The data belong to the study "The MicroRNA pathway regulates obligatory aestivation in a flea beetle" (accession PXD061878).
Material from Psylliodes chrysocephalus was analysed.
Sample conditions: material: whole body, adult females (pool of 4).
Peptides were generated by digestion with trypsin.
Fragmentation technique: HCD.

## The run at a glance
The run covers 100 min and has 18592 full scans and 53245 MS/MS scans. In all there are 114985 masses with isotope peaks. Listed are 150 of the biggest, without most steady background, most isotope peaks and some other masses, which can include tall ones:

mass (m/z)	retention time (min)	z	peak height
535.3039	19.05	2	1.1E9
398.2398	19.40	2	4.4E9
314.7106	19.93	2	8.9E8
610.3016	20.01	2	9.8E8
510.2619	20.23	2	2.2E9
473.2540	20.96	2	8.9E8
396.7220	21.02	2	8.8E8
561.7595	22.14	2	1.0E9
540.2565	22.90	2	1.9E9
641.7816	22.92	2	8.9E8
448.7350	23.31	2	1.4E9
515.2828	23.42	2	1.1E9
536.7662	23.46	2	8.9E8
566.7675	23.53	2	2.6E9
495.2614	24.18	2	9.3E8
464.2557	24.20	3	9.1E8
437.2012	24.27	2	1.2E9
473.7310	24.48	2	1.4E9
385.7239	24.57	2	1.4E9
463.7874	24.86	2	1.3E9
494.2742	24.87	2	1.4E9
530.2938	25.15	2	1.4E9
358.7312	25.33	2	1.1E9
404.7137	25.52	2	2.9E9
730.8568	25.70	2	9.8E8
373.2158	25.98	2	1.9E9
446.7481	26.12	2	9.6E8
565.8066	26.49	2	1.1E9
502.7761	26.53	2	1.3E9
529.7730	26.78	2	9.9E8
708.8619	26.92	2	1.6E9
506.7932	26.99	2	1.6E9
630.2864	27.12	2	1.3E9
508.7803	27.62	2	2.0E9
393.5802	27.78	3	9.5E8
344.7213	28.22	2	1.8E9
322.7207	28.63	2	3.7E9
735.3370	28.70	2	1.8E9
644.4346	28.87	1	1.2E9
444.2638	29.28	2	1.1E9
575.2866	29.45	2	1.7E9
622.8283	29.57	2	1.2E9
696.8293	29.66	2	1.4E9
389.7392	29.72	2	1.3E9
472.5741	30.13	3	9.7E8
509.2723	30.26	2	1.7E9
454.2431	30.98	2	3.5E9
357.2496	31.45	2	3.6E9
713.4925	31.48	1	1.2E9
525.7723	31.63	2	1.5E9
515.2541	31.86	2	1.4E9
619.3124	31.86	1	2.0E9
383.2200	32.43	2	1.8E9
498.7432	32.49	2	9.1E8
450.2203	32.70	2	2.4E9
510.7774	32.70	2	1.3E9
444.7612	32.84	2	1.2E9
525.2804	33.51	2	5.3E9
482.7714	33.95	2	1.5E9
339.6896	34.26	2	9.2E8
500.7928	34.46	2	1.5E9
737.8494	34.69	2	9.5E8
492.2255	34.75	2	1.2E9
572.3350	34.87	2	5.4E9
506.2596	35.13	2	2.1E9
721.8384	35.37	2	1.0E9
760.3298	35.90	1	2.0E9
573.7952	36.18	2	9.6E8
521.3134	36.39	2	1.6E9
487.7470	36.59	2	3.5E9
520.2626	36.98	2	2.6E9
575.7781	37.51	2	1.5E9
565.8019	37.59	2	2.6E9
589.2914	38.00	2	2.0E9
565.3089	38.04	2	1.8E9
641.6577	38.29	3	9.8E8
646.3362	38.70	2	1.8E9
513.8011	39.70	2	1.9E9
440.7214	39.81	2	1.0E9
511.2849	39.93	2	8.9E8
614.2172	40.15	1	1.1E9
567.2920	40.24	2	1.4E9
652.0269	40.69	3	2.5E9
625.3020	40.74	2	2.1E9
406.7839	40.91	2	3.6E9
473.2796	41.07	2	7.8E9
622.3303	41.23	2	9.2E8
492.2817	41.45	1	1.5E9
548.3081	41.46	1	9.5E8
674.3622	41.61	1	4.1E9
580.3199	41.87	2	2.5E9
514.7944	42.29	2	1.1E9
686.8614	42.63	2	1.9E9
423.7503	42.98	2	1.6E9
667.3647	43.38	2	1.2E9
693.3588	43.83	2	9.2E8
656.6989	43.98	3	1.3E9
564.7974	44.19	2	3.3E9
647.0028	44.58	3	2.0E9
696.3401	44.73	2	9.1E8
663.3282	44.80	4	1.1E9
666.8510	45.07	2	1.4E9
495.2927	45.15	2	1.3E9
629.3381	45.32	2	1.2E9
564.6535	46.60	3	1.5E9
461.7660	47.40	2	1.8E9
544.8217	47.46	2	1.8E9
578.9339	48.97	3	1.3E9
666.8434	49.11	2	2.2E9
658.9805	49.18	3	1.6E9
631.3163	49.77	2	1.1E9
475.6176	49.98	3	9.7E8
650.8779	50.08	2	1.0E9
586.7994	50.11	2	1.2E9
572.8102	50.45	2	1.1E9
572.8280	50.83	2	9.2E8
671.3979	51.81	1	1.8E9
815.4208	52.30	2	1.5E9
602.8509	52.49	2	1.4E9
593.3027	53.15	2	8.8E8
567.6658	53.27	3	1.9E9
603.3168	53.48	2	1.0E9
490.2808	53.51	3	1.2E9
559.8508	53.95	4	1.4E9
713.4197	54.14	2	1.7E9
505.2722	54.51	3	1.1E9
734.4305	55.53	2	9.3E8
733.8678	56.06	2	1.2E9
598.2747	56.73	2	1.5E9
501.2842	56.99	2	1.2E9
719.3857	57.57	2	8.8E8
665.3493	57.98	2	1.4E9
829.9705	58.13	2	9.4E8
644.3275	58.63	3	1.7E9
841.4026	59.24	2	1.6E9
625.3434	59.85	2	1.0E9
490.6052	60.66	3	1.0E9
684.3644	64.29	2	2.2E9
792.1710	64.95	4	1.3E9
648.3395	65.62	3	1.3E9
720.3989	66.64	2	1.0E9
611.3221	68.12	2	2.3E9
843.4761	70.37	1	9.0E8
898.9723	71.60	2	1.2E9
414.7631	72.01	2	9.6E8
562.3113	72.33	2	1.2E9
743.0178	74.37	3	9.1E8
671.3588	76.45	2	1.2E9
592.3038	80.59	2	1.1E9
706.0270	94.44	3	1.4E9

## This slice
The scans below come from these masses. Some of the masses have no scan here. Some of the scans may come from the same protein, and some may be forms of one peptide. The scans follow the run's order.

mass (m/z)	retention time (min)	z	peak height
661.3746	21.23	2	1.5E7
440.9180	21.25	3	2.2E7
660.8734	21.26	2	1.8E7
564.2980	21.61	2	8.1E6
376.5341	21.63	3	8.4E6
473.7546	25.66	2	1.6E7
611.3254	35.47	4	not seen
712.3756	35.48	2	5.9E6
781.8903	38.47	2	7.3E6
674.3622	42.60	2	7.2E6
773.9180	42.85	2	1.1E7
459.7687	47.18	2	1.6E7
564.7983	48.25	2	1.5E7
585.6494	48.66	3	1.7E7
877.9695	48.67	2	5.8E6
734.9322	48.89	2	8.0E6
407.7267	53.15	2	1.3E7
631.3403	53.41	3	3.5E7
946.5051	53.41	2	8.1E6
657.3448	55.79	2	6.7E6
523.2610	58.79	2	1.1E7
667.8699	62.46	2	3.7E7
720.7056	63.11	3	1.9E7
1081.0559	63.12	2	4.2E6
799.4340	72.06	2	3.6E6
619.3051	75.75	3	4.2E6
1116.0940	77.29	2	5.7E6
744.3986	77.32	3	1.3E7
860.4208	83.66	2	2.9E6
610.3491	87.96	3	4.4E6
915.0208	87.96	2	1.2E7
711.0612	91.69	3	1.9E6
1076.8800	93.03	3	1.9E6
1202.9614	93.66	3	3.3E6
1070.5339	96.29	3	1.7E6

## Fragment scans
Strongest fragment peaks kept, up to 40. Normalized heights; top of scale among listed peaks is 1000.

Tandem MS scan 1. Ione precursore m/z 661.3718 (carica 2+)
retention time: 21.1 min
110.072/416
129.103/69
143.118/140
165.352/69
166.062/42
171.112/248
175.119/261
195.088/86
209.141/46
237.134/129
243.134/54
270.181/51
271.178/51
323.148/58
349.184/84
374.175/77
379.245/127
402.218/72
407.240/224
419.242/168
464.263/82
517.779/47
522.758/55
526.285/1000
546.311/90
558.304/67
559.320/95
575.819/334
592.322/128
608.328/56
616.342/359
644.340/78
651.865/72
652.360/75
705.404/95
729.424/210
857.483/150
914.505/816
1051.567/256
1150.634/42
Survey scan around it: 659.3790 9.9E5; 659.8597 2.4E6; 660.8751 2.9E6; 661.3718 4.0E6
Likeliest peptide: AVVHGQIGPISSR picked at isotope +1 [99%]
From: MD-2-related lipid-recognition domain-containing protein (PSYICH_LOCUS3732, A0A9P0G5H9)
Ions assigned: 175.119 y1 | 349.184 y3 | 559.320 y5 | 616.342 y6 | 729.424 y7 | 857.483 y8 | 914.505 y9 | 1051.567 y10 | 526.285 y10++ | 1150.634 y11 | 575.819 y11++ | 171.112 b2 | 270.181 b3 | 407.240 b4 | 464.263 b5 | 592.322 b6 | 705.404 b7 | 143.118 a2 | 379.245 a4 | 651.865 precursor-H2O++ | 652.360 precursor-NH3++ | 195.088 int HG | 209.141 int VH-CO | 237.134 int VH | 323.148 int HGQ | 110.072 Imm-H

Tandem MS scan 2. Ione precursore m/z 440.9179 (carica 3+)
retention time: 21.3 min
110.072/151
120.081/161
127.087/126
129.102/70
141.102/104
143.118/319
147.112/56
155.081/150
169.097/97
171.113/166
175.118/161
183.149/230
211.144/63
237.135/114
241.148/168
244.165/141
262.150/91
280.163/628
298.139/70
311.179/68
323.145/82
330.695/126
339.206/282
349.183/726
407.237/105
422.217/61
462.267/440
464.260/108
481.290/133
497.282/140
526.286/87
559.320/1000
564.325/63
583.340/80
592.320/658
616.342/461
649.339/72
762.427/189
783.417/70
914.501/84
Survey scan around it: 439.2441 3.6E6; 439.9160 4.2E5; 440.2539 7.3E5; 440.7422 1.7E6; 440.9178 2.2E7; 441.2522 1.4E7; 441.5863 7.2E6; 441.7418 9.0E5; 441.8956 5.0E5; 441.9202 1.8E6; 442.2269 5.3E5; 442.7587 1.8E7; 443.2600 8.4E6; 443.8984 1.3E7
Likeliest peptide: AVVHGQIGPISSR [99%]
From: MD-2-related lipid-recognition domain-containing protein (PSYICH_LOCUS3732, A0A9P0G5H9)
Ions assigned: 175.118 y1 | 262.150 y2 | 349.183 y3 | 462.267 y4 | 559.320 y5 | 280.163 y5++ | 616.342 y6 | 914.501 y9 | 526.286 y10++ | 171.113 b2 | 407.237 b4 | 464.260 b5 | 592.320 b6 | 762.427 b8 | 143.118 a2 | 564.325 a6 | 127.087 int GP-CO | 155.081 int GP | 183.149 int PI-CO | 211.144 int PI | 237.135 int VH | 323.145 int HGQ | 422.217 int VHGQ | 110.072 Imm-H

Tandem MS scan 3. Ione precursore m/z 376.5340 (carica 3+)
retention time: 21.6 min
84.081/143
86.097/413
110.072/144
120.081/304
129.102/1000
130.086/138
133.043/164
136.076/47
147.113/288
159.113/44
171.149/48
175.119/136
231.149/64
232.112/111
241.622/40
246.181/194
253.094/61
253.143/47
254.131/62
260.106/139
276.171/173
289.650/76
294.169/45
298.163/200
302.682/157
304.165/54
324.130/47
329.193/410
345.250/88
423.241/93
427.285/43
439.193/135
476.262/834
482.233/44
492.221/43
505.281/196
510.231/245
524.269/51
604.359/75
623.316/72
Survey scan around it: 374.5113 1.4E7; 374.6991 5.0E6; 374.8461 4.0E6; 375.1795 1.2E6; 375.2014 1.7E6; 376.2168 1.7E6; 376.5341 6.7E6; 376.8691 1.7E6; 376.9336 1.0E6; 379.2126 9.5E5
Likeliest peptide: SVHDALC(+57.02)VVK [99%]
From: T-complex protein 1 subunit alpha (PSYICH_LOCUS13950, A0A9P0D6S4)
Ions assigned: 147.113 y1 | 246.181 y2 | 345.250 y3 | 505.281 y4 | 253.143 y4++ | 439.193 b4 | 510.231 b5 | 623.316 b6 | 129.102 y1-H2O | 130.086 y1-NH3 | 492.221 b5-H2O | 159.113 a2 | 482.233 a5 | 324.130 int HDA | 84.081 Imm-K-NH3 | 86.097 Imm-L/I | 110.072 Imm-H | 133.043 Imm-C(cam)

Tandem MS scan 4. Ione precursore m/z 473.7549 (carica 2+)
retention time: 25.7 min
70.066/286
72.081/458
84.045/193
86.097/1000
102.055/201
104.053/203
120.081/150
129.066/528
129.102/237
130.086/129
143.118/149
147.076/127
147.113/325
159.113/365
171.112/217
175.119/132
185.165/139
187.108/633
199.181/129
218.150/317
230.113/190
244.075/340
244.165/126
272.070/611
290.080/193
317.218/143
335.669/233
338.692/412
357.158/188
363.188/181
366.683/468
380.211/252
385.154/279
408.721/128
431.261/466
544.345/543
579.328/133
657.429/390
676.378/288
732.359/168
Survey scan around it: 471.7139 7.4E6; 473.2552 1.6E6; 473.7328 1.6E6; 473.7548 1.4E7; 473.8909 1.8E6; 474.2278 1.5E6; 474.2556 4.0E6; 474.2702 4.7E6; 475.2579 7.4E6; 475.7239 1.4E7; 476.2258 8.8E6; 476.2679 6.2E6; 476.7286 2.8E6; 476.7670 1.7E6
Likeliest peptide: EC(+57.02)IINVAK [99%]
From: T-complex protein 1 subunit alpha (PSYICH_LOCUS13950, A0A9P0D6S4)
Ions assigned: 147.113 y1 | 218.150 y2 | 317.218 y3 | 431.261 y4 | 544.345 y5 | 657.429 y6 | 290.080 b2 | 129.102 y1-H2O | 130.086 y1-NH3 | 272.070 b2-H2O | 385.154 b3-H2O | 102.055 a1 | 143.118 int VA-CO | 171.112 int VA | 72.081 Imm-V | 84.045 Imm-E-H2O | 86.097 Imm-L/I

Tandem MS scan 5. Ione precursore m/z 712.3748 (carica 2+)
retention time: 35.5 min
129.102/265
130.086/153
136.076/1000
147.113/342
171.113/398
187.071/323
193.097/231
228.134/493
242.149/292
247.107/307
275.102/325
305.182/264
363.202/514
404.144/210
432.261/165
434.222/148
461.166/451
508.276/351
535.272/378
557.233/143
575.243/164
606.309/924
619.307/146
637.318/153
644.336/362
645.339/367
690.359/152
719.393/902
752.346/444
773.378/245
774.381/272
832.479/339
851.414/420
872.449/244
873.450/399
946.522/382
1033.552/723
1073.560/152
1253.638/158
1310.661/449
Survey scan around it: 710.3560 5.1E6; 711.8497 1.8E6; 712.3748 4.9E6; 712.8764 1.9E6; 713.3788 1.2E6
Likeliest peptide: IGGYSNLIATESAK [99%]
From: Uncharacterized protein (PSYICH_LOCUS9438, A0A9P0GGM8)
Ions assigned: 147.113 y1 | 305.182 y3 | 434.222 y4 | 535.272 y5 | 606.309 y6 | 719.393 y7 | 832.479 y8 | 946.522 y9 | 1033.552 y10 | 1253.638 y12 | 1310.661 y13 | 171.113 b2 | 228.134 b3 | 129.102 y1-H2O | 130.086 y1-NH3 | 508.276 y10-H2O++ | 575.243 b6-NH3 | 872.449 b9-NH3 | 136.076 Imm-Y

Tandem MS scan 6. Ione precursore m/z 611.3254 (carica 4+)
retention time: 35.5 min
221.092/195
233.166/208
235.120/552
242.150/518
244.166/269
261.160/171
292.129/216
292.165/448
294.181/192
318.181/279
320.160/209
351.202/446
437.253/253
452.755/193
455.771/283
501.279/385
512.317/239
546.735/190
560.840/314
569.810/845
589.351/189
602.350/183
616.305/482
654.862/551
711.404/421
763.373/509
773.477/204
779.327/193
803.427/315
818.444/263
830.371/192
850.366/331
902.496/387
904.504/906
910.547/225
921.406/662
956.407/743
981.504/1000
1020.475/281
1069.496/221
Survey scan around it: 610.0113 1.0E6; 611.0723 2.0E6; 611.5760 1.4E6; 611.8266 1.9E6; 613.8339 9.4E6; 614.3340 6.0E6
Likeliest peptide: NHPTVDDAAVIGIPHPLHGEVPR picked at isotope +1 [90%]
From: Uncharacterized protein (PSYICH_LOCUS9438, A0A9P0GGM8)
Ions assigned: 904.504 y8 | 452.755 y8++ | 569.810 y10++ | 654.862 y12++ | 711.404 y13++ | 779.327 b7 | 850.366 b8 | 921.406 b9 | 1020.475 b10 | 242.150 int AAV

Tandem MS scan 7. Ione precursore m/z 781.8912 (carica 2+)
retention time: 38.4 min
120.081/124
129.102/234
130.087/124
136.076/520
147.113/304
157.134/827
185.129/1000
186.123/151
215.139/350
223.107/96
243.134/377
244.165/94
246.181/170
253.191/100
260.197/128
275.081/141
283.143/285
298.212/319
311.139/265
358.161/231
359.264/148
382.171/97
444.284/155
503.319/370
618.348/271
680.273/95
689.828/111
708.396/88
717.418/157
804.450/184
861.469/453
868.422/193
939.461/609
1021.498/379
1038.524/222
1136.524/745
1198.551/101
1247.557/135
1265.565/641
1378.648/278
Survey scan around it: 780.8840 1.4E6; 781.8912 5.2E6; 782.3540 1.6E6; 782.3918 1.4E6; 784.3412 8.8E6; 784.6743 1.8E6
Likeliest peptide: AIIEDC(+57.02)GSVDGSIVK [99%]
From: MD-2-related lipid-recognition domain-containing protein (PSYICH_LOCUS3732, A0A9P0G5H9)
Ions assigned: 147.113 y1 | 246.181 y2 | 359.264 y3 | 503.319 y5 | 618.348 y6 | 717.418 y7 | 804.450 y8 | 861.469 y9 | 1021.498 y10 | 1136.524 y11 | 1265.565 y12 | 1378.648 y13 | 689.828 y13++ | 185.129 b2 | 298.212 b3 | 129.102 y1-H2O | 130.087 y1-NH3 | 1247.557 y12-H2O | 157.134 a2 | 215.139 int IE-CO | 243.134 int IE | 358.161 int IED

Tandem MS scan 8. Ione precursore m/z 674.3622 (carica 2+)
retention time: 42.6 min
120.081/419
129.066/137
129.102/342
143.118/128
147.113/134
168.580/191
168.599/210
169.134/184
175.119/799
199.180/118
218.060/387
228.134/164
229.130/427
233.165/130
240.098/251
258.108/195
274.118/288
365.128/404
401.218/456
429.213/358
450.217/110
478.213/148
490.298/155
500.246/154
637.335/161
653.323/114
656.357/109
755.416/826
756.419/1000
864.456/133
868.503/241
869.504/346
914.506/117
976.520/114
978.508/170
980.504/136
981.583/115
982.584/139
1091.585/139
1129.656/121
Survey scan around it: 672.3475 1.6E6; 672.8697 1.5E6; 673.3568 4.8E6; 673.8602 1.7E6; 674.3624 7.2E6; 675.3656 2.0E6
Likeliest peptide: GC(+57.02)FILPQNIQR picked at isotope +2 [99%]
From: MTOR-associated protein MEAK7 (PSYICH_LOCUS11550, A0A9P0D2E5)
Ions assigned: 175.119 y1 | 755.416 y6 | 868.503 y7 | 981.583 y8 | 218.060 b2 | 365.128 b3 | 478.213 b4 | 450.217 a4 | 120.081 Imm-F | 756.419 y6 isotope | 869.504 y7 isotope | 982.584 y8 isotope

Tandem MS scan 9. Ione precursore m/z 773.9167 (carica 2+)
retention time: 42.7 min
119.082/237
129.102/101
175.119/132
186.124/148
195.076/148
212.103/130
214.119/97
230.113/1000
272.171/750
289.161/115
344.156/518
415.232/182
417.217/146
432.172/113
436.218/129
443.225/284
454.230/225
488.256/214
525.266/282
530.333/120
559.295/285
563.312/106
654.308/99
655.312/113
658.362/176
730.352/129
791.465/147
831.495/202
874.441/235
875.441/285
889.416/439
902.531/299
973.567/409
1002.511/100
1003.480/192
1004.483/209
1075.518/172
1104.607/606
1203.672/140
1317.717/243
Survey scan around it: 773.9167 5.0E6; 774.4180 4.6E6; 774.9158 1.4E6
Likeliest peptide: TQNVMAASTIANVVK [99%]
From: T-complex protein 1 subunit alpha (PSYICH_LOCUS13950, A0A9P0D6S4)
Ions assigned: 530.333 y5 | 831.495 y8 | 902.531 y9 | 973.567 y10 | 1104.607 y11 | 1203.672 y12 | 1317.717 y13 | 230.113 b2 | 344.156 b3 | 443.225 b4 | 129.102 y1-H2O | 212.103 b2-H2O | 415.232 a4 | 186.124 int NV-CO | 214.119 int NV

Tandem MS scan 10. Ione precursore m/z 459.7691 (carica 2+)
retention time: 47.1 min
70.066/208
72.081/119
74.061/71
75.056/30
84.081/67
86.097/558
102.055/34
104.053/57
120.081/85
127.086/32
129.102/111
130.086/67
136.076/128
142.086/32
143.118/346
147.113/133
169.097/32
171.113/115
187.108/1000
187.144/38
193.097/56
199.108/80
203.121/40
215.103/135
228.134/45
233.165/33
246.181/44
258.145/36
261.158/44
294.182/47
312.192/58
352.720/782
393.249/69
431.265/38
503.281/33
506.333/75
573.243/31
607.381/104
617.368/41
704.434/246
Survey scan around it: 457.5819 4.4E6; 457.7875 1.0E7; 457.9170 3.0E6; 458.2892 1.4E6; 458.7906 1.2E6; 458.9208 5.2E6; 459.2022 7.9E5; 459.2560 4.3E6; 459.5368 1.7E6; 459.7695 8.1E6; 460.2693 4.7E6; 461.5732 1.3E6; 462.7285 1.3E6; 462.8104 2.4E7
Likeliest peptide: DVPTIFVK [98%]
From: Uncharacterized protein (PSYICH_LOCUS9438, A0A9P0GGM8)
Ions assigned: 147.113 y1 | 246.181 y2 | 393.249 y3 | 506.333 y4 | 607.381 y5 | 704.434 y6 | 352.720 y6++ | 215.103 b2 | 129.102 y1-H2O | 130.086 y1-NH3 | 187.108 a2 | 171.113 int PT-CO | 199.108 int PT | 233.165 int IF-CO | 261.158 int IF | 294.182 int PTI-H2O | 312.192 int PTI | 70.066 Imm-P | 72.081 Imm-V | 74.061 Imm-T | 84.081 Imm-K-NH3 | 86.097 Imm-L/I | 120.081 Imm-F

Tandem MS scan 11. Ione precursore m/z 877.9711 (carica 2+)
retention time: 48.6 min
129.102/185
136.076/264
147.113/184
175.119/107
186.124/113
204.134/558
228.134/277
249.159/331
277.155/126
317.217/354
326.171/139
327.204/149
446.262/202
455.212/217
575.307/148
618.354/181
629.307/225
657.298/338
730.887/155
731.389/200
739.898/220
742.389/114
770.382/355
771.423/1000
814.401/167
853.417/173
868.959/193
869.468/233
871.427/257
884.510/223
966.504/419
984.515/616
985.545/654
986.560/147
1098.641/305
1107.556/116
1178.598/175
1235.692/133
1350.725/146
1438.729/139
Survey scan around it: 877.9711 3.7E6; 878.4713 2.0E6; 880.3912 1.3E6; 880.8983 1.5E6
Likeliest peptide: YIQDHLTIPVEELGK [99%]
From: T-complex protein 1 subunit alpha (PSYICH_LOCUS13950, A0A9P0D6S4)
Ions assigned: 147.113 y1 | 204.134 y2 | 317.217 y3 | 446.262 y4 | 575.307 y5 | 771.423 y7 | 884.510 y8 | 985.545 y9 | 1098.641 y10 | 1235.692 y11 | 618.354 y11++ | 1350.725 y12 | 739.898 y13++ | 277.155 b2 | 657.298 b5 | 770.382 b6 | 871.427 b7 | 984.515 b8 | 1438.729 b12 | 129.102 y1-H2O | 186.124 y2-H2O | 730.887 y13-H2O++ | 731.389 y13-NH3++ | 853.417 b7-H2O | 966.504 b8-H2O | 249.159 a2 | 629.307 a5 | 742.389 a6 | 868.959 precursor-H2O++ | 326.171 int PVE | 455.212 int PVEE | 136.076 Imm-Y | 869.468 precursor-H2O++ isotope

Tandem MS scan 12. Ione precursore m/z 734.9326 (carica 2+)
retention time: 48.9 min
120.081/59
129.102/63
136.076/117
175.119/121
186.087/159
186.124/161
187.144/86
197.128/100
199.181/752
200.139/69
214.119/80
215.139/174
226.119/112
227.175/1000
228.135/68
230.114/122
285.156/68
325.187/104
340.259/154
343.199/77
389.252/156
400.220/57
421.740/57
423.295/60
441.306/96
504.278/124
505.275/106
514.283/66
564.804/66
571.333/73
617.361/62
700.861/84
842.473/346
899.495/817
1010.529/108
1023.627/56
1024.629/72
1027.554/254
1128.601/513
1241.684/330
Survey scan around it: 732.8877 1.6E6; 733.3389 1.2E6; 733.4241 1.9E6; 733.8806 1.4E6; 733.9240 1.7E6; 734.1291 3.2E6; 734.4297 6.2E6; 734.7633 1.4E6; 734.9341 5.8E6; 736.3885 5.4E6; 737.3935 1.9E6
Likeliest peptide: IIITQGPQLDTLR picked at isotope +1 [99%]
From: Uncharacterized protein (PSYICH_LOCUS9438, A0A9P0GGM8)
Ions assigned: 175.119 y1 | 389.252 y3 | 504.278 y4 | 617.361 y5 | 842.473 y7 | 421.740 y7++ | 899.495 y8 | 1027.554 y9 | 514.283 y9++ | 1128.601 y10 | 564.804 y10++ | 1241.684 y11 | 227.175 b2 | 340.259 b3 | 441.306 b4 | 1010.529 y9-NH3 | 505.275 y9-H2O++ | 423.295 b4-H2O | 199.181 a2 | 186.087 int QG | 187.144 int IT-CO | 197.128 int IT-H2O | 215.139 int IT | 226.119 int PQ | 230.114 int TQ | 325.187 int ITQ-H2O | 343.199 int ITQ | 400.220 int ITQG

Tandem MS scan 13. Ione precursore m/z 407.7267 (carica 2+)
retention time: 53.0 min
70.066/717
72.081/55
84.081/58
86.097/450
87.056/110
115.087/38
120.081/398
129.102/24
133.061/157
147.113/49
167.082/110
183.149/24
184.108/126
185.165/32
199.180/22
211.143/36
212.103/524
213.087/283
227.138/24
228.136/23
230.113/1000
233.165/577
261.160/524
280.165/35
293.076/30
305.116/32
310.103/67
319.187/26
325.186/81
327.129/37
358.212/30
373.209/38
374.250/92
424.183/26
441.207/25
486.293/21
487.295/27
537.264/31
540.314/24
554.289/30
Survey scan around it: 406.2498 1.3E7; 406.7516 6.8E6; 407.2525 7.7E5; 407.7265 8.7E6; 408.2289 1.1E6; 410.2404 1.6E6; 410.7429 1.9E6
Likeliest peptide: FILPNPN [85%]; alternatively anything else [15%]
From: MD-2-related lipid-recognition domain-containing protein (PSYICH_LOCUS3732, A0A9P0G5H9)
Ions assigned: 133.061 y1 | 230.113 y2 | 441.207 y4 | 554.289 y5 | 261.160 b2 | 374.250 b3 | 212.103 y2-H2O | 213.087 y2-NH3 | 327.129 y3-NH3 | 424.183 y4-NH3 | 537.264 y5-NH3 | 233.165 a2 | 183.149 int LP-CO | 211.143 int LP | 325.186 int LPN | 70.066 Imm-P | 86.097 Imm-L/I | 87.056 Imm-N | 120.081 Imm-F

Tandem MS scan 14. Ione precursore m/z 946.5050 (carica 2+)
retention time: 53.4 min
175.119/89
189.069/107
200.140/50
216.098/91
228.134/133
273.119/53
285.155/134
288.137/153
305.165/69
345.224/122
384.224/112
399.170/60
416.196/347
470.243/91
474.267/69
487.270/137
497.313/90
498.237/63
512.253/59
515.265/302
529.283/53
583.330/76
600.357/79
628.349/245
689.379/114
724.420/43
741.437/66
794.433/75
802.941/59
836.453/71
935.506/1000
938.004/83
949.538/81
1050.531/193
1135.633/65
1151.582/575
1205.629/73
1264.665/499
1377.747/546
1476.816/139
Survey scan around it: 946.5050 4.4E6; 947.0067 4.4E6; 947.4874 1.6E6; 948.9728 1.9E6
Likeliest peptide: MGVQVLITDPNHLEGIR [99%]
From: T-complex protein 1 subunit alpha (PSYICH_LOCUS13950, A0A9P0D6S4)
Ions assigned: 175.119 y1 | 345.224 y3 | 474.267 y4 | 935.506 y8 | 1050.531 y9 | 1151.582 y10 | 1264.665 y11 | 1377.747 y12 | 689.379 y12++ | 1476.816 y13 | 802.941 y14++ | 189.069 b2 | 288.137 b3 | 416.196 b4 | 515.265 b5 | 628.349 b6 | 741.437 b7 | 794.433 y14-NH3++ | 399.170 b4-NH3 | 498.237 b5-NH3 | 487.270 a5 | 600.357 a6 | 200.140 int VQ-CO | 228.134 int VQ | 285.155 int GVQ | 384.224 int GVQV

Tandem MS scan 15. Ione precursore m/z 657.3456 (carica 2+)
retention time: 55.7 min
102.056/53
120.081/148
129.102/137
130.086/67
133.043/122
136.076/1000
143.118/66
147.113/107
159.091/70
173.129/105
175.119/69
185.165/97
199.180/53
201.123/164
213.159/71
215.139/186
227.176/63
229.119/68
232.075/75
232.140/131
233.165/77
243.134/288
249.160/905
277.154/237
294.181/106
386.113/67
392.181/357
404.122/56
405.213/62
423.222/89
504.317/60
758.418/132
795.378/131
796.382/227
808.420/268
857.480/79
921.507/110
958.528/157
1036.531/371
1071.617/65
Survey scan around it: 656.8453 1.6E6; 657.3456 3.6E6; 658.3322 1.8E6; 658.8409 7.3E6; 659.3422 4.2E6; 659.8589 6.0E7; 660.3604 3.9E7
Likeliest peptide: YLDIGNTIEFK picked at isotope +1 [99%]
From: Carboxylesterase type B domain-containing protein (PSYICH_LOCUS14797, A0A9P0DAQ5)
Ions assigned: 147.113 y1 | 294.181 y2 | 423.222 y3 | 808.420 y7 | 921.507 y8 | 1036.531 y9 | 277.154 b2 | 392.181 b3 | 129.102 y1-H2O | 130.086 y1-NH3 | 405.213 y3-H2O | 249.160 a2 | 201.123 int LD-CO | 215.139 int TI | 229.119 int LD | 243.134 int IE | 102.056 Imm-E | 120.081 Imm-F | 136.076 Imm-Y

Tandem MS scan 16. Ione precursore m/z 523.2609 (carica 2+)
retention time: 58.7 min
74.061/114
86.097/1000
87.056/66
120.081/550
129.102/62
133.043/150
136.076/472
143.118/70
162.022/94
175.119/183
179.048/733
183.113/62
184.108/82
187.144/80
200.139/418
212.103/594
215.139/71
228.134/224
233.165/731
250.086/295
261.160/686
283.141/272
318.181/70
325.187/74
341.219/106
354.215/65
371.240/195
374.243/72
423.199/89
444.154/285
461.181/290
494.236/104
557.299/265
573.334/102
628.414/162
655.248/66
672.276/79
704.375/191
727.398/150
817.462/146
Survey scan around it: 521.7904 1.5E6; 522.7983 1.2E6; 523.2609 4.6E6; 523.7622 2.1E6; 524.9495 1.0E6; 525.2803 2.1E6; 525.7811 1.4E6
Relative to scan 13, the neutral mass is about 231.07 Da heavier. Shared peaks include that scan's b2 and b3. Shifted by that mass: scan 13's y2 to 461.181 (y4 here), y4 to 672.276 (y6 here).
Likeliest peptide: FILPNPNAC(+57.02) [99%]
From: MD-2-related lipid-recognition domain-containing protein (PSYICH_LOCUS3732, A0A9P0G5H9)
Ions assigned: 179.048 y1 | 250.086 y2 | 461.181 y4 | 672.276 y6 | 261.160 b2 | 374.243 b3 | 444.154 y4-NH3 | 655.248 y6-NH3 | 233.165 a2 | 184.108 int PN-CO | 212.103 int PN | 283.141 int PNA | 325.187 int LPN | 423.199 int PNPN | 494.236 int PNPNA | 86.097 Imm-L/I | 87.056 Imm-N | 120.081 Imm-F | 133.043 Imm-C(cam)

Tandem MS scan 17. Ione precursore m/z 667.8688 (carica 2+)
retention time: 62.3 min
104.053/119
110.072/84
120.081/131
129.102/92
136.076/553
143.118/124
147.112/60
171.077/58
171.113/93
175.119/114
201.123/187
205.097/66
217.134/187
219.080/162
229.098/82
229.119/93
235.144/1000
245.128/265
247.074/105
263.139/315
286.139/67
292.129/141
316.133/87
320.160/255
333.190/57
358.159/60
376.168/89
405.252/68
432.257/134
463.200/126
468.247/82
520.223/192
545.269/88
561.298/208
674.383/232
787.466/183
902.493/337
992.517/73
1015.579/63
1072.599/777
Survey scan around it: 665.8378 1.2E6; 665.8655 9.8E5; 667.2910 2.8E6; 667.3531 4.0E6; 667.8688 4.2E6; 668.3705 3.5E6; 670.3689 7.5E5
Likeliest peptide: YVGLDLIEGTVR [99%]
From: T-complex protein 1 subunit alpha (PSYICH_LOCUS13950, A0A9P0D6S4)
Ions assigned: 175.119 y1 | 432.257 y4 | 561.298 y5 | 674.383 y6 | 787.466 y7 | 902.493 y8 | 1015.579 y9 | 1072.599 y10 | 263.139 b2 | 320.160 b3 | 245.128 b2-H2O | 235.144 a2 | 143.118 int GL-CO | 171.113 int GL | 201.123 int TV | 229.119 int LD | 286.139 int GLD | 136.076 Imm-Y

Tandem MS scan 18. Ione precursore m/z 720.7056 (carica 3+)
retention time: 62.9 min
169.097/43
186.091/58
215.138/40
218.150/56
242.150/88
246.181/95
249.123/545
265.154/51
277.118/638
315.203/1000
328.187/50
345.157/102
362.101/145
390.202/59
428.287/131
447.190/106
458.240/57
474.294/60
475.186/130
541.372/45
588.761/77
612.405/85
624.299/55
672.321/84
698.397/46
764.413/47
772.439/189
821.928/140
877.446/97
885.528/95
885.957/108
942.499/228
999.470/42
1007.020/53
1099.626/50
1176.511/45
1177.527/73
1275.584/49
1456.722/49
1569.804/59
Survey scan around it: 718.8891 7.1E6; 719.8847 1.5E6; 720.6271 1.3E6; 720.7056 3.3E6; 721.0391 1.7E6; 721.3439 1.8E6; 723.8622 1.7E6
Likeliest peptide: FELQDDQGKDVIC(+57.02)ALIPAK [99%]
From: MD-2-related lipid-recognition domain-containing protein (PSYICH_LOCUS3732, A0A9P0G5H9)
Ions assigned: 218.150 y2 | 315.203 y3 | 428.287 y4 | 541.372 y5 | 612.405 y6 | 772.439 y7 | 885.528 y8 | 1099.626 y10 | 764.413 y14++ | 821.928 y15++ | 885.957 y16++ | 942.499 y17++ | 1007.020 y18++ | 277.118 b2 | 390.202 b3 | 1176.511 b10 | 588.761 b10++ | 1275.584 b11 | 877.446 y16-NH3++ | 249.123 a2 | 169.097 int PA | 242.150 int LQ | 328.187 int DVI | 345.157 int IC(+57.02)A | 458.240 int IC(+57.02)AL

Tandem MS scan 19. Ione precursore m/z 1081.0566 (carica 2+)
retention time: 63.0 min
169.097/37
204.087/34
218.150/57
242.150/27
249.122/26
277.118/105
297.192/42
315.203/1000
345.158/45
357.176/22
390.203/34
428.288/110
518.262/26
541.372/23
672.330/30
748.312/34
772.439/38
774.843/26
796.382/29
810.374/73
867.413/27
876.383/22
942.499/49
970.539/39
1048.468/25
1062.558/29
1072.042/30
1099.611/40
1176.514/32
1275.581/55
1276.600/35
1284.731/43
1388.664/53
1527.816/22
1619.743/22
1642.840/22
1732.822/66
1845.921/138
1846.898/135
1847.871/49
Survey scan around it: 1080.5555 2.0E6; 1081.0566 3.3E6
Likeliest peptide: FELQDDQGKDVIC(+57.02)ALIPAK picked at isotope +1 [99%]
From: MD-2-related lipid-recognition domain-containing protein (PSYICH_LOCUS3732, A0A9P0G5H9)
Ions assigned: 218.150 y2 | 315.203 y3 | 428.288 y4 | 541.372 y5 | 772.439 y7 | 1099.611 y10 | 1284.731 y12 | 1527.816 y14 | 1642.840 y15 | 942.499 y17++ | 277.118 b2 | 390.203 b3 | 518.262 b4 | 748.312 b6 | 876.383 b7 | 1176.514 b10 | 1275.581 b11 | 1388.664 b12 | 774.843 b13++ | 1619.743 b14 | 810.374 b14++ | 1732.822 b15 | 1845.921 b16 | 297.192 y3-H2O | 249.122 a2 | 1072.042 precursor-NH3++ | 169.097 int PA | 242.150 int LQ | 345.158 int IC(+57.02)A | 357.176 int LQD

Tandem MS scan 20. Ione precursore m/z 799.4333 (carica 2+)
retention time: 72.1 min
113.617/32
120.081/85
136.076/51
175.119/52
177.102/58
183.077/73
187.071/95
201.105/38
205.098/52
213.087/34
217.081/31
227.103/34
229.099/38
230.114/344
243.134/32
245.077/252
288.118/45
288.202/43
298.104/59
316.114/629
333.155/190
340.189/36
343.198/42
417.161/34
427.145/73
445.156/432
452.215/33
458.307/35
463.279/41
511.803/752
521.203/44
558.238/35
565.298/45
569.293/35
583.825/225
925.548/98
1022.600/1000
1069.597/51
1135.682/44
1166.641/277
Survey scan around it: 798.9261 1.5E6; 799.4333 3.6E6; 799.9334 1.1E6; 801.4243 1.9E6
Likeliest peptide: GFQVPPAELEELIR [90%]
From: Uncharacterized protein (PSYICH_LOCUS9438, A0A9P0GGM8)
Ions assigned: 175.119 y1 | 288.202 y2 | 1069.597 y9 | 1166.641 y10 | 583.825 y10++ | 205.098 b2 | 333.155 b3 | 177.102 a2 | 120.081 Imm-F

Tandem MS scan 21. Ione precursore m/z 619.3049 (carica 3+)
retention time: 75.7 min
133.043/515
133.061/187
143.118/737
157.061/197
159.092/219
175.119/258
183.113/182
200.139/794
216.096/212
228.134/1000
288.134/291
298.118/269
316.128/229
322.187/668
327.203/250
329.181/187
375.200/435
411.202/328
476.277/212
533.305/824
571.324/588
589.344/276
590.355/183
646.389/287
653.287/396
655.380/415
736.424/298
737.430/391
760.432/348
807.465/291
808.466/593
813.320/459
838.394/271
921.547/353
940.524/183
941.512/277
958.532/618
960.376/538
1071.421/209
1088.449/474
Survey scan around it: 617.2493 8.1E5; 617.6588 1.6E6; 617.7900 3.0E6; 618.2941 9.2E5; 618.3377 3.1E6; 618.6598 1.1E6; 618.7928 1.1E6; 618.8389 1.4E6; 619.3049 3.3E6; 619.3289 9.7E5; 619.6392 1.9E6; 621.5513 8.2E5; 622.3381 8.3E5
Likeliest peptide: NLVTNIIQFC(+57.02)SEDFR [99%]
From: Uncharacterized protein (PSYICH_LOCUS9438, A0A9P0GGM8)
Ions assigned: 175.119 y1 | 322.187 y2 | 653.287 y5 | 813.320 y6 | 1088.449 y8 | 228.134 b2 | 327.203 b3 | 655.380 b6 | 1071.421 y8-NH3 | 200.139 a2 | 329.181 int TNI | 133.043 Imm-C(cam)

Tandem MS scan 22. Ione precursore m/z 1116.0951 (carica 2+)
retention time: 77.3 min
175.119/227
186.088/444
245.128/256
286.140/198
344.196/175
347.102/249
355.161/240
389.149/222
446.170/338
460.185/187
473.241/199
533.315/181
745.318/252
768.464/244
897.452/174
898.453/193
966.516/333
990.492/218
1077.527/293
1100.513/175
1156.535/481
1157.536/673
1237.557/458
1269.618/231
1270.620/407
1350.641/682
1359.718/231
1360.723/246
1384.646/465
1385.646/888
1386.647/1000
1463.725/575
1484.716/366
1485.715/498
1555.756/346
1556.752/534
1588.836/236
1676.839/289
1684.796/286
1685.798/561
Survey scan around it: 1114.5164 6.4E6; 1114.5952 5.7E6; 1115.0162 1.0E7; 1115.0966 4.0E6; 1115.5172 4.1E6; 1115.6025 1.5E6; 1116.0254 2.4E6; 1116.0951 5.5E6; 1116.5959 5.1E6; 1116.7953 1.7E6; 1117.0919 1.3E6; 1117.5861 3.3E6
Likeliest peptide: ILATGVNVILC(+57.02)SGGIDDLC(+57.02)LK [90%]
From: T-complex protein 1 subunit alpha (PSYICH_LOCUS13950, A0A9P0D6S4)
Ions assigned: 533.315 y4 | 990.492 y9 | 1077.527 y10 | 1237.557 y11 | 1350.641 y12 | 1463.725 y13 | 1676.839 y15 | 768.464 b8 | 286.140 int GID | 389.149 int DLC(+57.02)

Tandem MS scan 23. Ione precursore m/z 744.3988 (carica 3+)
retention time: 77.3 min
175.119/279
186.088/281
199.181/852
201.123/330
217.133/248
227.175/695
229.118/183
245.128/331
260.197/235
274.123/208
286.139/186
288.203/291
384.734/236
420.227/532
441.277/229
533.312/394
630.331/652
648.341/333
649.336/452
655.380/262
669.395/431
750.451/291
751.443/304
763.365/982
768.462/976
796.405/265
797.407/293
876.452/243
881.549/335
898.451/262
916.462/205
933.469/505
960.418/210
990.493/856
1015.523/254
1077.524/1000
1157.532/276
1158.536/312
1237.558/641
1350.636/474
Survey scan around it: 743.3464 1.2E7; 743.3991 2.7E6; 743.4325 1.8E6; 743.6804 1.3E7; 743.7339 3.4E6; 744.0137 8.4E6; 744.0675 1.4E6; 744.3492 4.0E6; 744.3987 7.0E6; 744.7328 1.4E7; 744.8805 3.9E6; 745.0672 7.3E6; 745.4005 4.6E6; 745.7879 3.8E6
The same neutral mass as scan 22, at another charge and at about the same time. The peaks in common include that scan's b8, y4, y9, y10, y11 and y12.
Likeliest peptide: ILATGVNVILC(+57.02)SGGIDDLC(+57.02)LK [99%]
From: T-complex protein 1 subunit alpha (PSYICH_LOCUS13950, A0A9P0D6S4)
Ions assigned: 260.197 y2 | 420.227 y3 | 533.312 y4 | 648.341 y5 | 763.365 y6 | 876.452 y7 | 933.469 y8 | 990.493 y9 | 1077.524 y10 | 1237.558 y11 | 1350.636 y12 | 227.175 b2 | 669.395 b7 | 768.462 b8 | 881.549 b9 | 630.331 y5-H2O | 750.451 b8-H2O | 751.443 b8-NH3 | 199.181 a2 | 201.123 int ID-CO | 229.118 int ID | 274.123 int LC(+57.02) | 286.139 int GID

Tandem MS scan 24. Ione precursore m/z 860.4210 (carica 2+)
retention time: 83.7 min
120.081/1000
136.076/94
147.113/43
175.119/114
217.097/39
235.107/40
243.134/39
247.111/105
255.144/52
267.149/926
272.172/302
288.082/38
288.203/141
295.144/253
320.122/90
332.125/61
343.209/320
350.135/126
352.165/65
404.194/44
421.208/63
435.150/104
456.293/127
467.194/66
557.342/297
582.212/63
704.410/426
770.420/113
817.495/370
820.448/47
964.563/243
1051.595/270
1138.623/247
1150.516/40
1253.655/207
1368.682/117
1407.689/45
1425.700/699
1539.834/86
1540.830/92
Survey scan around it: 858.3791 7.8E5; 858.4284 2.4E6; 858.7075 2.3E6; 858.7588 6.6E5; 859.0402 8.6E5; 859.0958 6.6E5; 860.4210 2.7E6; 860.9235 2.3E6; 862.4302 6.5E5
Likeliest peptide: FFGDDSSFLFTLAPR [99%]
From: MTOR-associated protein MEAK7 (PSYICH_LOCUS11550, A0A9P0D2E5)
Ions assigned: 175.119 y1 | 272.172 y2 | 343.209 y3 | 456.293 y4 | 557.342 y5 | 704.410 y6 | 817.495 y7 | 964.563 y8 | 1051.595 y9 | 1138.623 y10 | 1253.655 y11 | 1368.682 y12 | 1425.700 y13 | 295.144 b2 | 352.165 b3 | 467.194 b4 | 255.144 y2-NH3 | 1407.689 y13-H2O | 267.149 a2 | 217.097 int SF-H2O | 235.107 int SF | 288.082 int GDD | 320.122 int FGD | 435.150 int FGDD | 120.081 Imm-F

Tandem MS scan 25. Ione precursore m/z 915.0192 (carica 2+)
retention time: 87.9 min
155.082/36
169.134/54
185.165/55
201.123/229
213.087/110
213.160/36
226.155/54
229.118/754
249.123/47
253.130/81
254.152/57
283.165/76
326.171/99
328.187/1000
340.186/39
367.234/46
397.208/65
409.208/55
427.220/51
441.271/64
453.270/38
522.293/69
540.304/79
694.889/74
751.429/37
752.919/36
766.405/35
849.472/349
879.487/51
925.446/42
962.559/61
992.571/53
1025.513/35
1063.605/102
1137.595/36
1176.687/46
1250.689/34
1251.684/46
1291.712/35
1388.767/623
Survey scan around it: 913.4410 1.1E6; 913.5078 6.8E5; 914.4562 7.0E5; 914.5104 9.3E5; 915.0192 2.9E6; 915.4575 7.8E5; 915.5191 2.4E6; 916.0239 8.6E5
Likeliest peptide: not identified

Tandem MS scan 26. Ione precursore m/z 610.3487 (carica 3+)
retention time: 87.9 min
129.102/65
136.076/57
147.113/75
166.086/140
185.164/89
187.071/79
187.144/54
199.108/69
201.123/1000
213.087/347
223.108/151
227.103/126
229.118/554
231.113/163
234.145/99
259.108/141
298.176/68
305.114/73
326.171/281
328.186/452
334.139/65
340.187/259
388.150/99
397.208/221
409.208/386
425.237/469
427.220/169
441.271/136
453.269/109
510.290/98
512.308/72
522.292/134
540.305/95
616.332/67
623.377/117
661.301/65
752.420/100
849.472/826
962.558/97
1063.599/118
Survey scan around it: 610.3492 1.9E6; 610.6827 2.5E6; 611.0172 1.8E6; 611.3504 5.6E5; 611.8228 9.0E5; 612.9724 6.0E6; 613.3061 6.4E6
Likeliest peptide: no peptide assigned

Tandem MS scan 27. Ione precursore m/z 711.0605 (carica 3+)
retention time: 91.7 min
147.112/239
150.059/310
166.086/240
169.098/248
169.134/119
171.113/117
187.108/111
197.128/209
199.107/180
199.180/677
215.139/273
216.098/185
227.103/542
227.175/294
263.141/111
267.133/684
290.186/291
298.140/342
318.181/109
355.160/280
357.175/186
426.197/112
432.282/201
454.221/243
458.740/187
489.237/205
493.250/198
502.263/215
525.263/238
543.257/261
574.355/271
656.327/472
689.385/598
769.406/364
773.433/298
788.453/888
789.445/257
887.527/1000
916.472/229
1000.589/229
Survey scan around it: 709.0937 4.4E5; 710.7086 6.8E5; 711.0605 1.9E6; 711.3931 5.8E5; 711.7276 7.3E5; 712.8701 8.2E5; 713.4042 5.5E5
Likeliest peptide: IIGADADIFSQIVVDAATAIK [99%]
From: T-complex protein 1 subunit alpha (PSYICH_LOCUS13950, A0A9P0D6S4)
Ions assigned: 147.112 y1 | 432.282 y4 | 574.355 y6 | 689.385 y7 | 788.453 y8 | 887.527 y9 | 1000.589 y10 | 227.175 b2 | 656.327 b7 | 769.406 b8 | 916.472 b9 | 199.180 a2 | 171.113 int IG | 216.098 int SQ | 357.175 int IGAD

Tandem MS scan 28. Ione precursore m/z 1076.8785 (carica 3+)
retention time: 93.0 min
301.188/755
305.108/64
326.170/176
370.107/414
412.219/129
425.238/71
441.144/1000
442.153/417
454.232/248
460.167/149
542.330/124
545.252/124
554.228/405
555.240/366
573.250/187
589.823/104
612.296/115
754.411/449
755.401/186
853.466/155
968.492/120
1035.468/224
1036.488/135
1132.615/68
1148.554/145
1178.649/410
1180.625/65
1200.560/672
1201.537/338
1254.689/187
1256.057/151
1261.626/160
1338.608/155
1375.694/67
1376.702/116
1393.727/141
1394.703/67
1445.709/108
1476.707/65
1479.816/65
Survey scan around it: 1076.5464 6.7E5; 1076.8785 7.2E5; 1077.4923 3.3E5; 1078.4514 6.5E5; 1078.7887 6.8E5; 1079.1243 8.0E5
Likeliest peptide: QDESIPQGTIDFFELINTPIDVPDLQPGK picked at isotope +2 [90%]
From: Uncharacterized protein (PSYICH_LOCUS9438, A0A9P0GGM8)
Ions assigned: 301.188 y3 | 542.330 y5 | 754.411 y7 | 853.466 y8 | 968.492 y9 | 1178.649 y11 | 589.823 y11++ | 1393.727 y13 | 460.167 b4 | 573.250 b5 | 412.219 y4-NH3 | 1376.702 y13-NH3 | 442.153 b4-H2O | 555.240 b5-H2O | 545.252 a5 | 326.170 int PID | 425.238 int PIDV | 454.232 int PDLQ | 612.296 int PQGTID

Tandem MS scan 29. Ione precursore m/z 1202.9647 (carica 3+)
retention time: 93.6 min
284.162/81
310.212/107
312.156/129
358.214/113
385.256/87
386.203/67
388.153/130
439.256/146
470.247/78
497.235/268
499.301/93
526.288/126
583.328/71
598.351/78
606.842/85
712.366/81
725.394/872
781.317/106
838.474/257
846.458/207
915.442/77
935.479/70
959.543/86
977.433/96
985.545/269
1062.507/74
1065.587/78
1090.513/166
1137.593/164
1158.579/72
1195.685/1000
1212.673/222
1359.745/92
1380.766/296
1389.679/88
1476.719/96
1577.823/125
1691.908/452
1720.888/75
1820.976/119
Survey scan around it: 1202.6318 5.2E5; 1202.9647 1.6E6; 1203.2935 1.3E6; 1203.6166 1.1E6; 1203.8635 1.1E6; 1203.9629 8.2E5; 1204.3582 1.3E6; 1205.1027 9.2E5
Likeliest peptide: FAEFGNDPVLIWSPVIEPDVGQPIFLPENPIR picked at isotope +1 [90%]
From: Carboxylesterase type B domain-containing protein (PSYICH_LOCUS14797, A0A9P0DAQ5)
Ions assigned: 385.256 y3 | 499.301 y4 | 725.394 y6 | 838.474 y7 | 985.545 y8 | 1195.685 y10 | 598.351 y10++ | 1380.766 y12 | 1691.908 y15 | 846.458 y15++ | 1820.976 y16 | 1065.587 y19++ | 781.317 b7 | 977.433 b9 | 1090.513 b10 | 1389.679 b12 | 1476.719 b13 | 1577.823 y14-NH3 | 1720.888 y31-H2O++ | 284.162 int SPV | 310.212 int PVL | 312.156 int DPV | 358.214 int PIF | 439.256 int PVIE | 497.235 int PDVGQ

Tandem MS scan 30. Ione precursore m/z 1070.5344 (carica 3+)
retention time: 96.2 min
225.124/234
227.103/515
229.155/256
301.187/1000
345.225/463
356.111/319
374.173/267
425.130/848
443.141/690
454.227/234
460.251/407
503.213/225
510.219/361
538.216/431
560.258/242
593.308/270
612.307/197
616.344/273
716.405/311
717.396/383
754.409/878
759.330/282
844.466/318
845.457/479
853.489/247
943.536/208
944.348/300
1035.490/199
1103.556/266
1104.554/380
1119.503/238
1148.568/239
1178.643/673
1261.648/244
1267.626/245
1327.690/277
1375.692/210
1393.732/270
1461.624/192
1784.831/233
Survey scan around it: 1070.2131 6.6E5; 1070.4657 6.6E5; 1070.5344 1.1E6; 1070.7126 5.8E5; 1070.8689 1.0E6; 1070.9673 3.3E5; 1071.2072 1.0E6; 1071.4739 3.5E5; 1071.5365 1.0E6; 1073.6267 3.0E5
Likeliest peptide: (-17.03)-QDESIPQGTIDFFELINTPIDVPDLQPGK [90%]
From: Uncharacterized protein (PSYICH_LOCUS9438, A0A9P0GGM8)
Ions assigned: 301.187 y3 | 754.409 y7 | 1178.643 y11 | 1393.732 y13 | 1327.690 y24++ | 356.111 b3 | 443.141 b4 | 425.130 b4-H2O | 538.216 b5-H2O | 454.227 int PDLQ

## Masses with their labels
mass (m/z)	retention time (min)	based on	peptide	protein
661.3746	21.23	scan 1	AVVHGQIGPISSR picked at isotope +1	MD-2-related lipid-recognition domain-containing protein (A0A9P0G5H9)
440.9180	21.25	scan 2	AVVHGQIGPISSR	MD-2-related lipid-recognition domain-containing protein (A0A9P0G5H9)
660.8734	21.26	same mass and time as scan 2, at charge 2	AVVHGQIGPISSR	MD-2-related lipid-recognition domain-containing protein (A0A9P0G5H9)
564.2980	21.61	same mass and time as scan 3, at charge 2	SVHDALC(+57.02)VVK	T-complex protein 1 subunit alpha (A0A9P0D6S4)
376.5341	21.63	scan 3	SVHDALC(+57.02)VVK	T-complex protein 1 subunit alpha (A0A9P0D6S4)
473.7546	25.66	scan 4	EC(+57.02)IINVAK	T-complex protein 1 subunit alpha (A0A9P0D6S4)
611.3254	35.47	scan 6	NHPTVDDAAVIGIPHPLHGEVPR picked at isotope +1	Uncharacterized protein (A0A9P0GGM8)
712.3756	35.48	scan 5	IGGYSNLIATESAK	Uncharacterized protein (A0A9P0GGM8)
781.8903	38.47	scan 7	AIIEDC(+57.02)GSVDGSIVK	MD-2-related lipid-recognition domain-containing protein (A0A9P0G5H9)
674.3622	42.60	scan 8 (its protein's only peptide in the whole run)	GC(+57.02)FILPQNIQR picked at isotope +2	MTOR-associated protein MEAK7 (A0A9P0D2E5) (rests on one peptide)
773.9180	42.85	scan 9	TQNVMAASTIANVVK	T-complex protein 1 subunit alpha (A0A9P0D6S4)
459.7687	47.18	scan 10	DVPTIFVK	Uncharacterized protein (A0A9P0GGM8)
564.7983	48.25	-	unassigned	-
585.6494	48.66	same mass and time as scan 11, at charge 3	YIQDHLTIPVEELGK	T-complex protein 1 subunit alpha (A0A9P0D6S4)
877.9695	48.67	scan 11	YIQDHLTIPVEELGK	T-complex protein 1 subunit alpha (A0A9P0D6S4)
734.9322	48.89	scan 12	IIITQGPQLDTLR picked at isotope +1	Uncharacterized protein (A0A9P0GGM8)
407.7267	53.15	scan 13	FILPNPN	MD-2-related lipid-recognition domain-containing protein (A0A9P0G5H9)
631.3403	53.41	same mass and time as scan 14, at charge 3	MGVQVLITDPNHLEGIR	T-complex protein 1 subunit alpha (A0A9P0D6S4)
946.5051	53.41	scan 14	MGVQVLITDPNHLEGIR	T-complex protein 1 subunit alpha (A0A9P0D6S4)
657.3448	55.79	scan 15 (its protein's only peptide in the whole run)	YLDIGNTIEFK picked at isotope +1	Carboxylesterase type B domain-containing protein (A0A9P0DAQ5) (rests on one peptide)
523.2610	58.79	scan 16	FILPNPNAC(+57.02)	MD-2-related lipid-recognition domain-containing protein (A0A9P0G5H9)
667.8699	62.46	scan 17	YVGLDLIEGTVR	T-complex protein 1 subunit alpha (A0A9P0D6S4)
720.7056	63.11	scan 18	FELQDDQGKDVIC(+57.02)ALIPAK	MD-2-related lipid-recognition domain-containing protein (A0A9P0G5H9)
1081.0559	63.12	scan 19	FELQDDQGKDVIC(+57.02)ALIPAK picked at isotope +1	MD-2-related lipid-recognition domain-containing protein (A0A9P0G5H9)
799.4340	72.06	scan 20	GFQVPPAELEELIR	Uncharacterized protein (A0A9P0GGM8)
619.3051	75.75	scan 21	NLVTNIIQFC(+57.02)SEDFR	Uncharacterized protein (A0A9P0GGM8)
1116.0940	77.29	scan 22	ILATGVNVILC(+57.02)SGGIDDLC(+57.02)LK	T-complex protein 1 subunit alpha (A0A9P0D6S4)
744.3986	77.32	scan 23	ILATGVNVILC(+57.02)SGGIDDLC(+57.02)LK	T-complex protein 1 subunit alpha (A0A9P0D6S4)
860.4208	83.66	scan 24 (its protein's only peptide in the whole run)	FFGDDSSFLFTLAPR	MTOR-associated protein MEAK7 (A0A9P0D2E5) (rests on one peptide)
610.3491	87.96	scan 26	unassigned	-
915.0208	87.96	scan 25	unassigned	-
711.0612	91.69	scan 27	IIGADADIFSQIVVDAATAIK	T-complex protein 1 subunit alpha (A0A9P0D6S4)
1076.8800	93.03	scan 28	QDESIPQGTIDFFELINTPIDVPDLQPGK picked at isotope +2	Uncharacterized protein (A0A9P0GGM8)
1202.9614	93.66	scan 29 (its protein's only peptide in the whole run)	FAEFGNDPVLIWSPVIEPDVGQPIFLPENPIR picked at isotope +1	Carboxylesterase type B domain-containing protein (A0A9P0DAQ5) (rests on one peptide)
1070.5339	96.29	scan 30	(-17.03)-QDESIPQGTIDFFELINTPIDVPDLQPGK	Uncharacterized protein (A0A9P0GGM8)

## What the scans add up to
- Scans 1, 2, 7, 13, 16, 18 and 19: 5 peptides of MD-2-related lipid-recognition domain-containing protein (PSYICH_LOCUS3732, A0A9P0G5H9). These scans cover residues 25-39, 76-97 and 132-150 of its 158 residues.
- Scans 3, 4, 9, 11, 14, 17, 22, 23 and 27: 8 peptides of T-complex protein 1 subunit alpha (PSYICH_LOCUS13950, A0A9P0D6S4). These scans cover residues 22-36, 134-156, 163-183, 251-267, 281-301, 394-403 and 488-499 of its 558 residues.
- Scans 5, 6, 10, 12, 20, 21, 28 and 30: 7 peptides of Uncharacterized protein (PSYICH_LOCUS9438, A0A9P0GGM8). These scans cover residues 59-72, 152-164, 173-180, 183-211, 237-251 and 488-524 of its 586 residues.
- Scans 8 and 24: 2 peptides of MTOR-associated protein MEAK7 (PSYICH_LOCUS11550, A0A9P0D2E5). These scans cover residues 147-157 and 322-336 of its 466 residues.
- Scans 15 and 29: 2 peptides of Carboxylesterase type B domain-containing protein (PSYICH_LOCUS14797, A0A9P0DAQ5). These scans cover residues 68-99 and 307-317 of its 349 residues.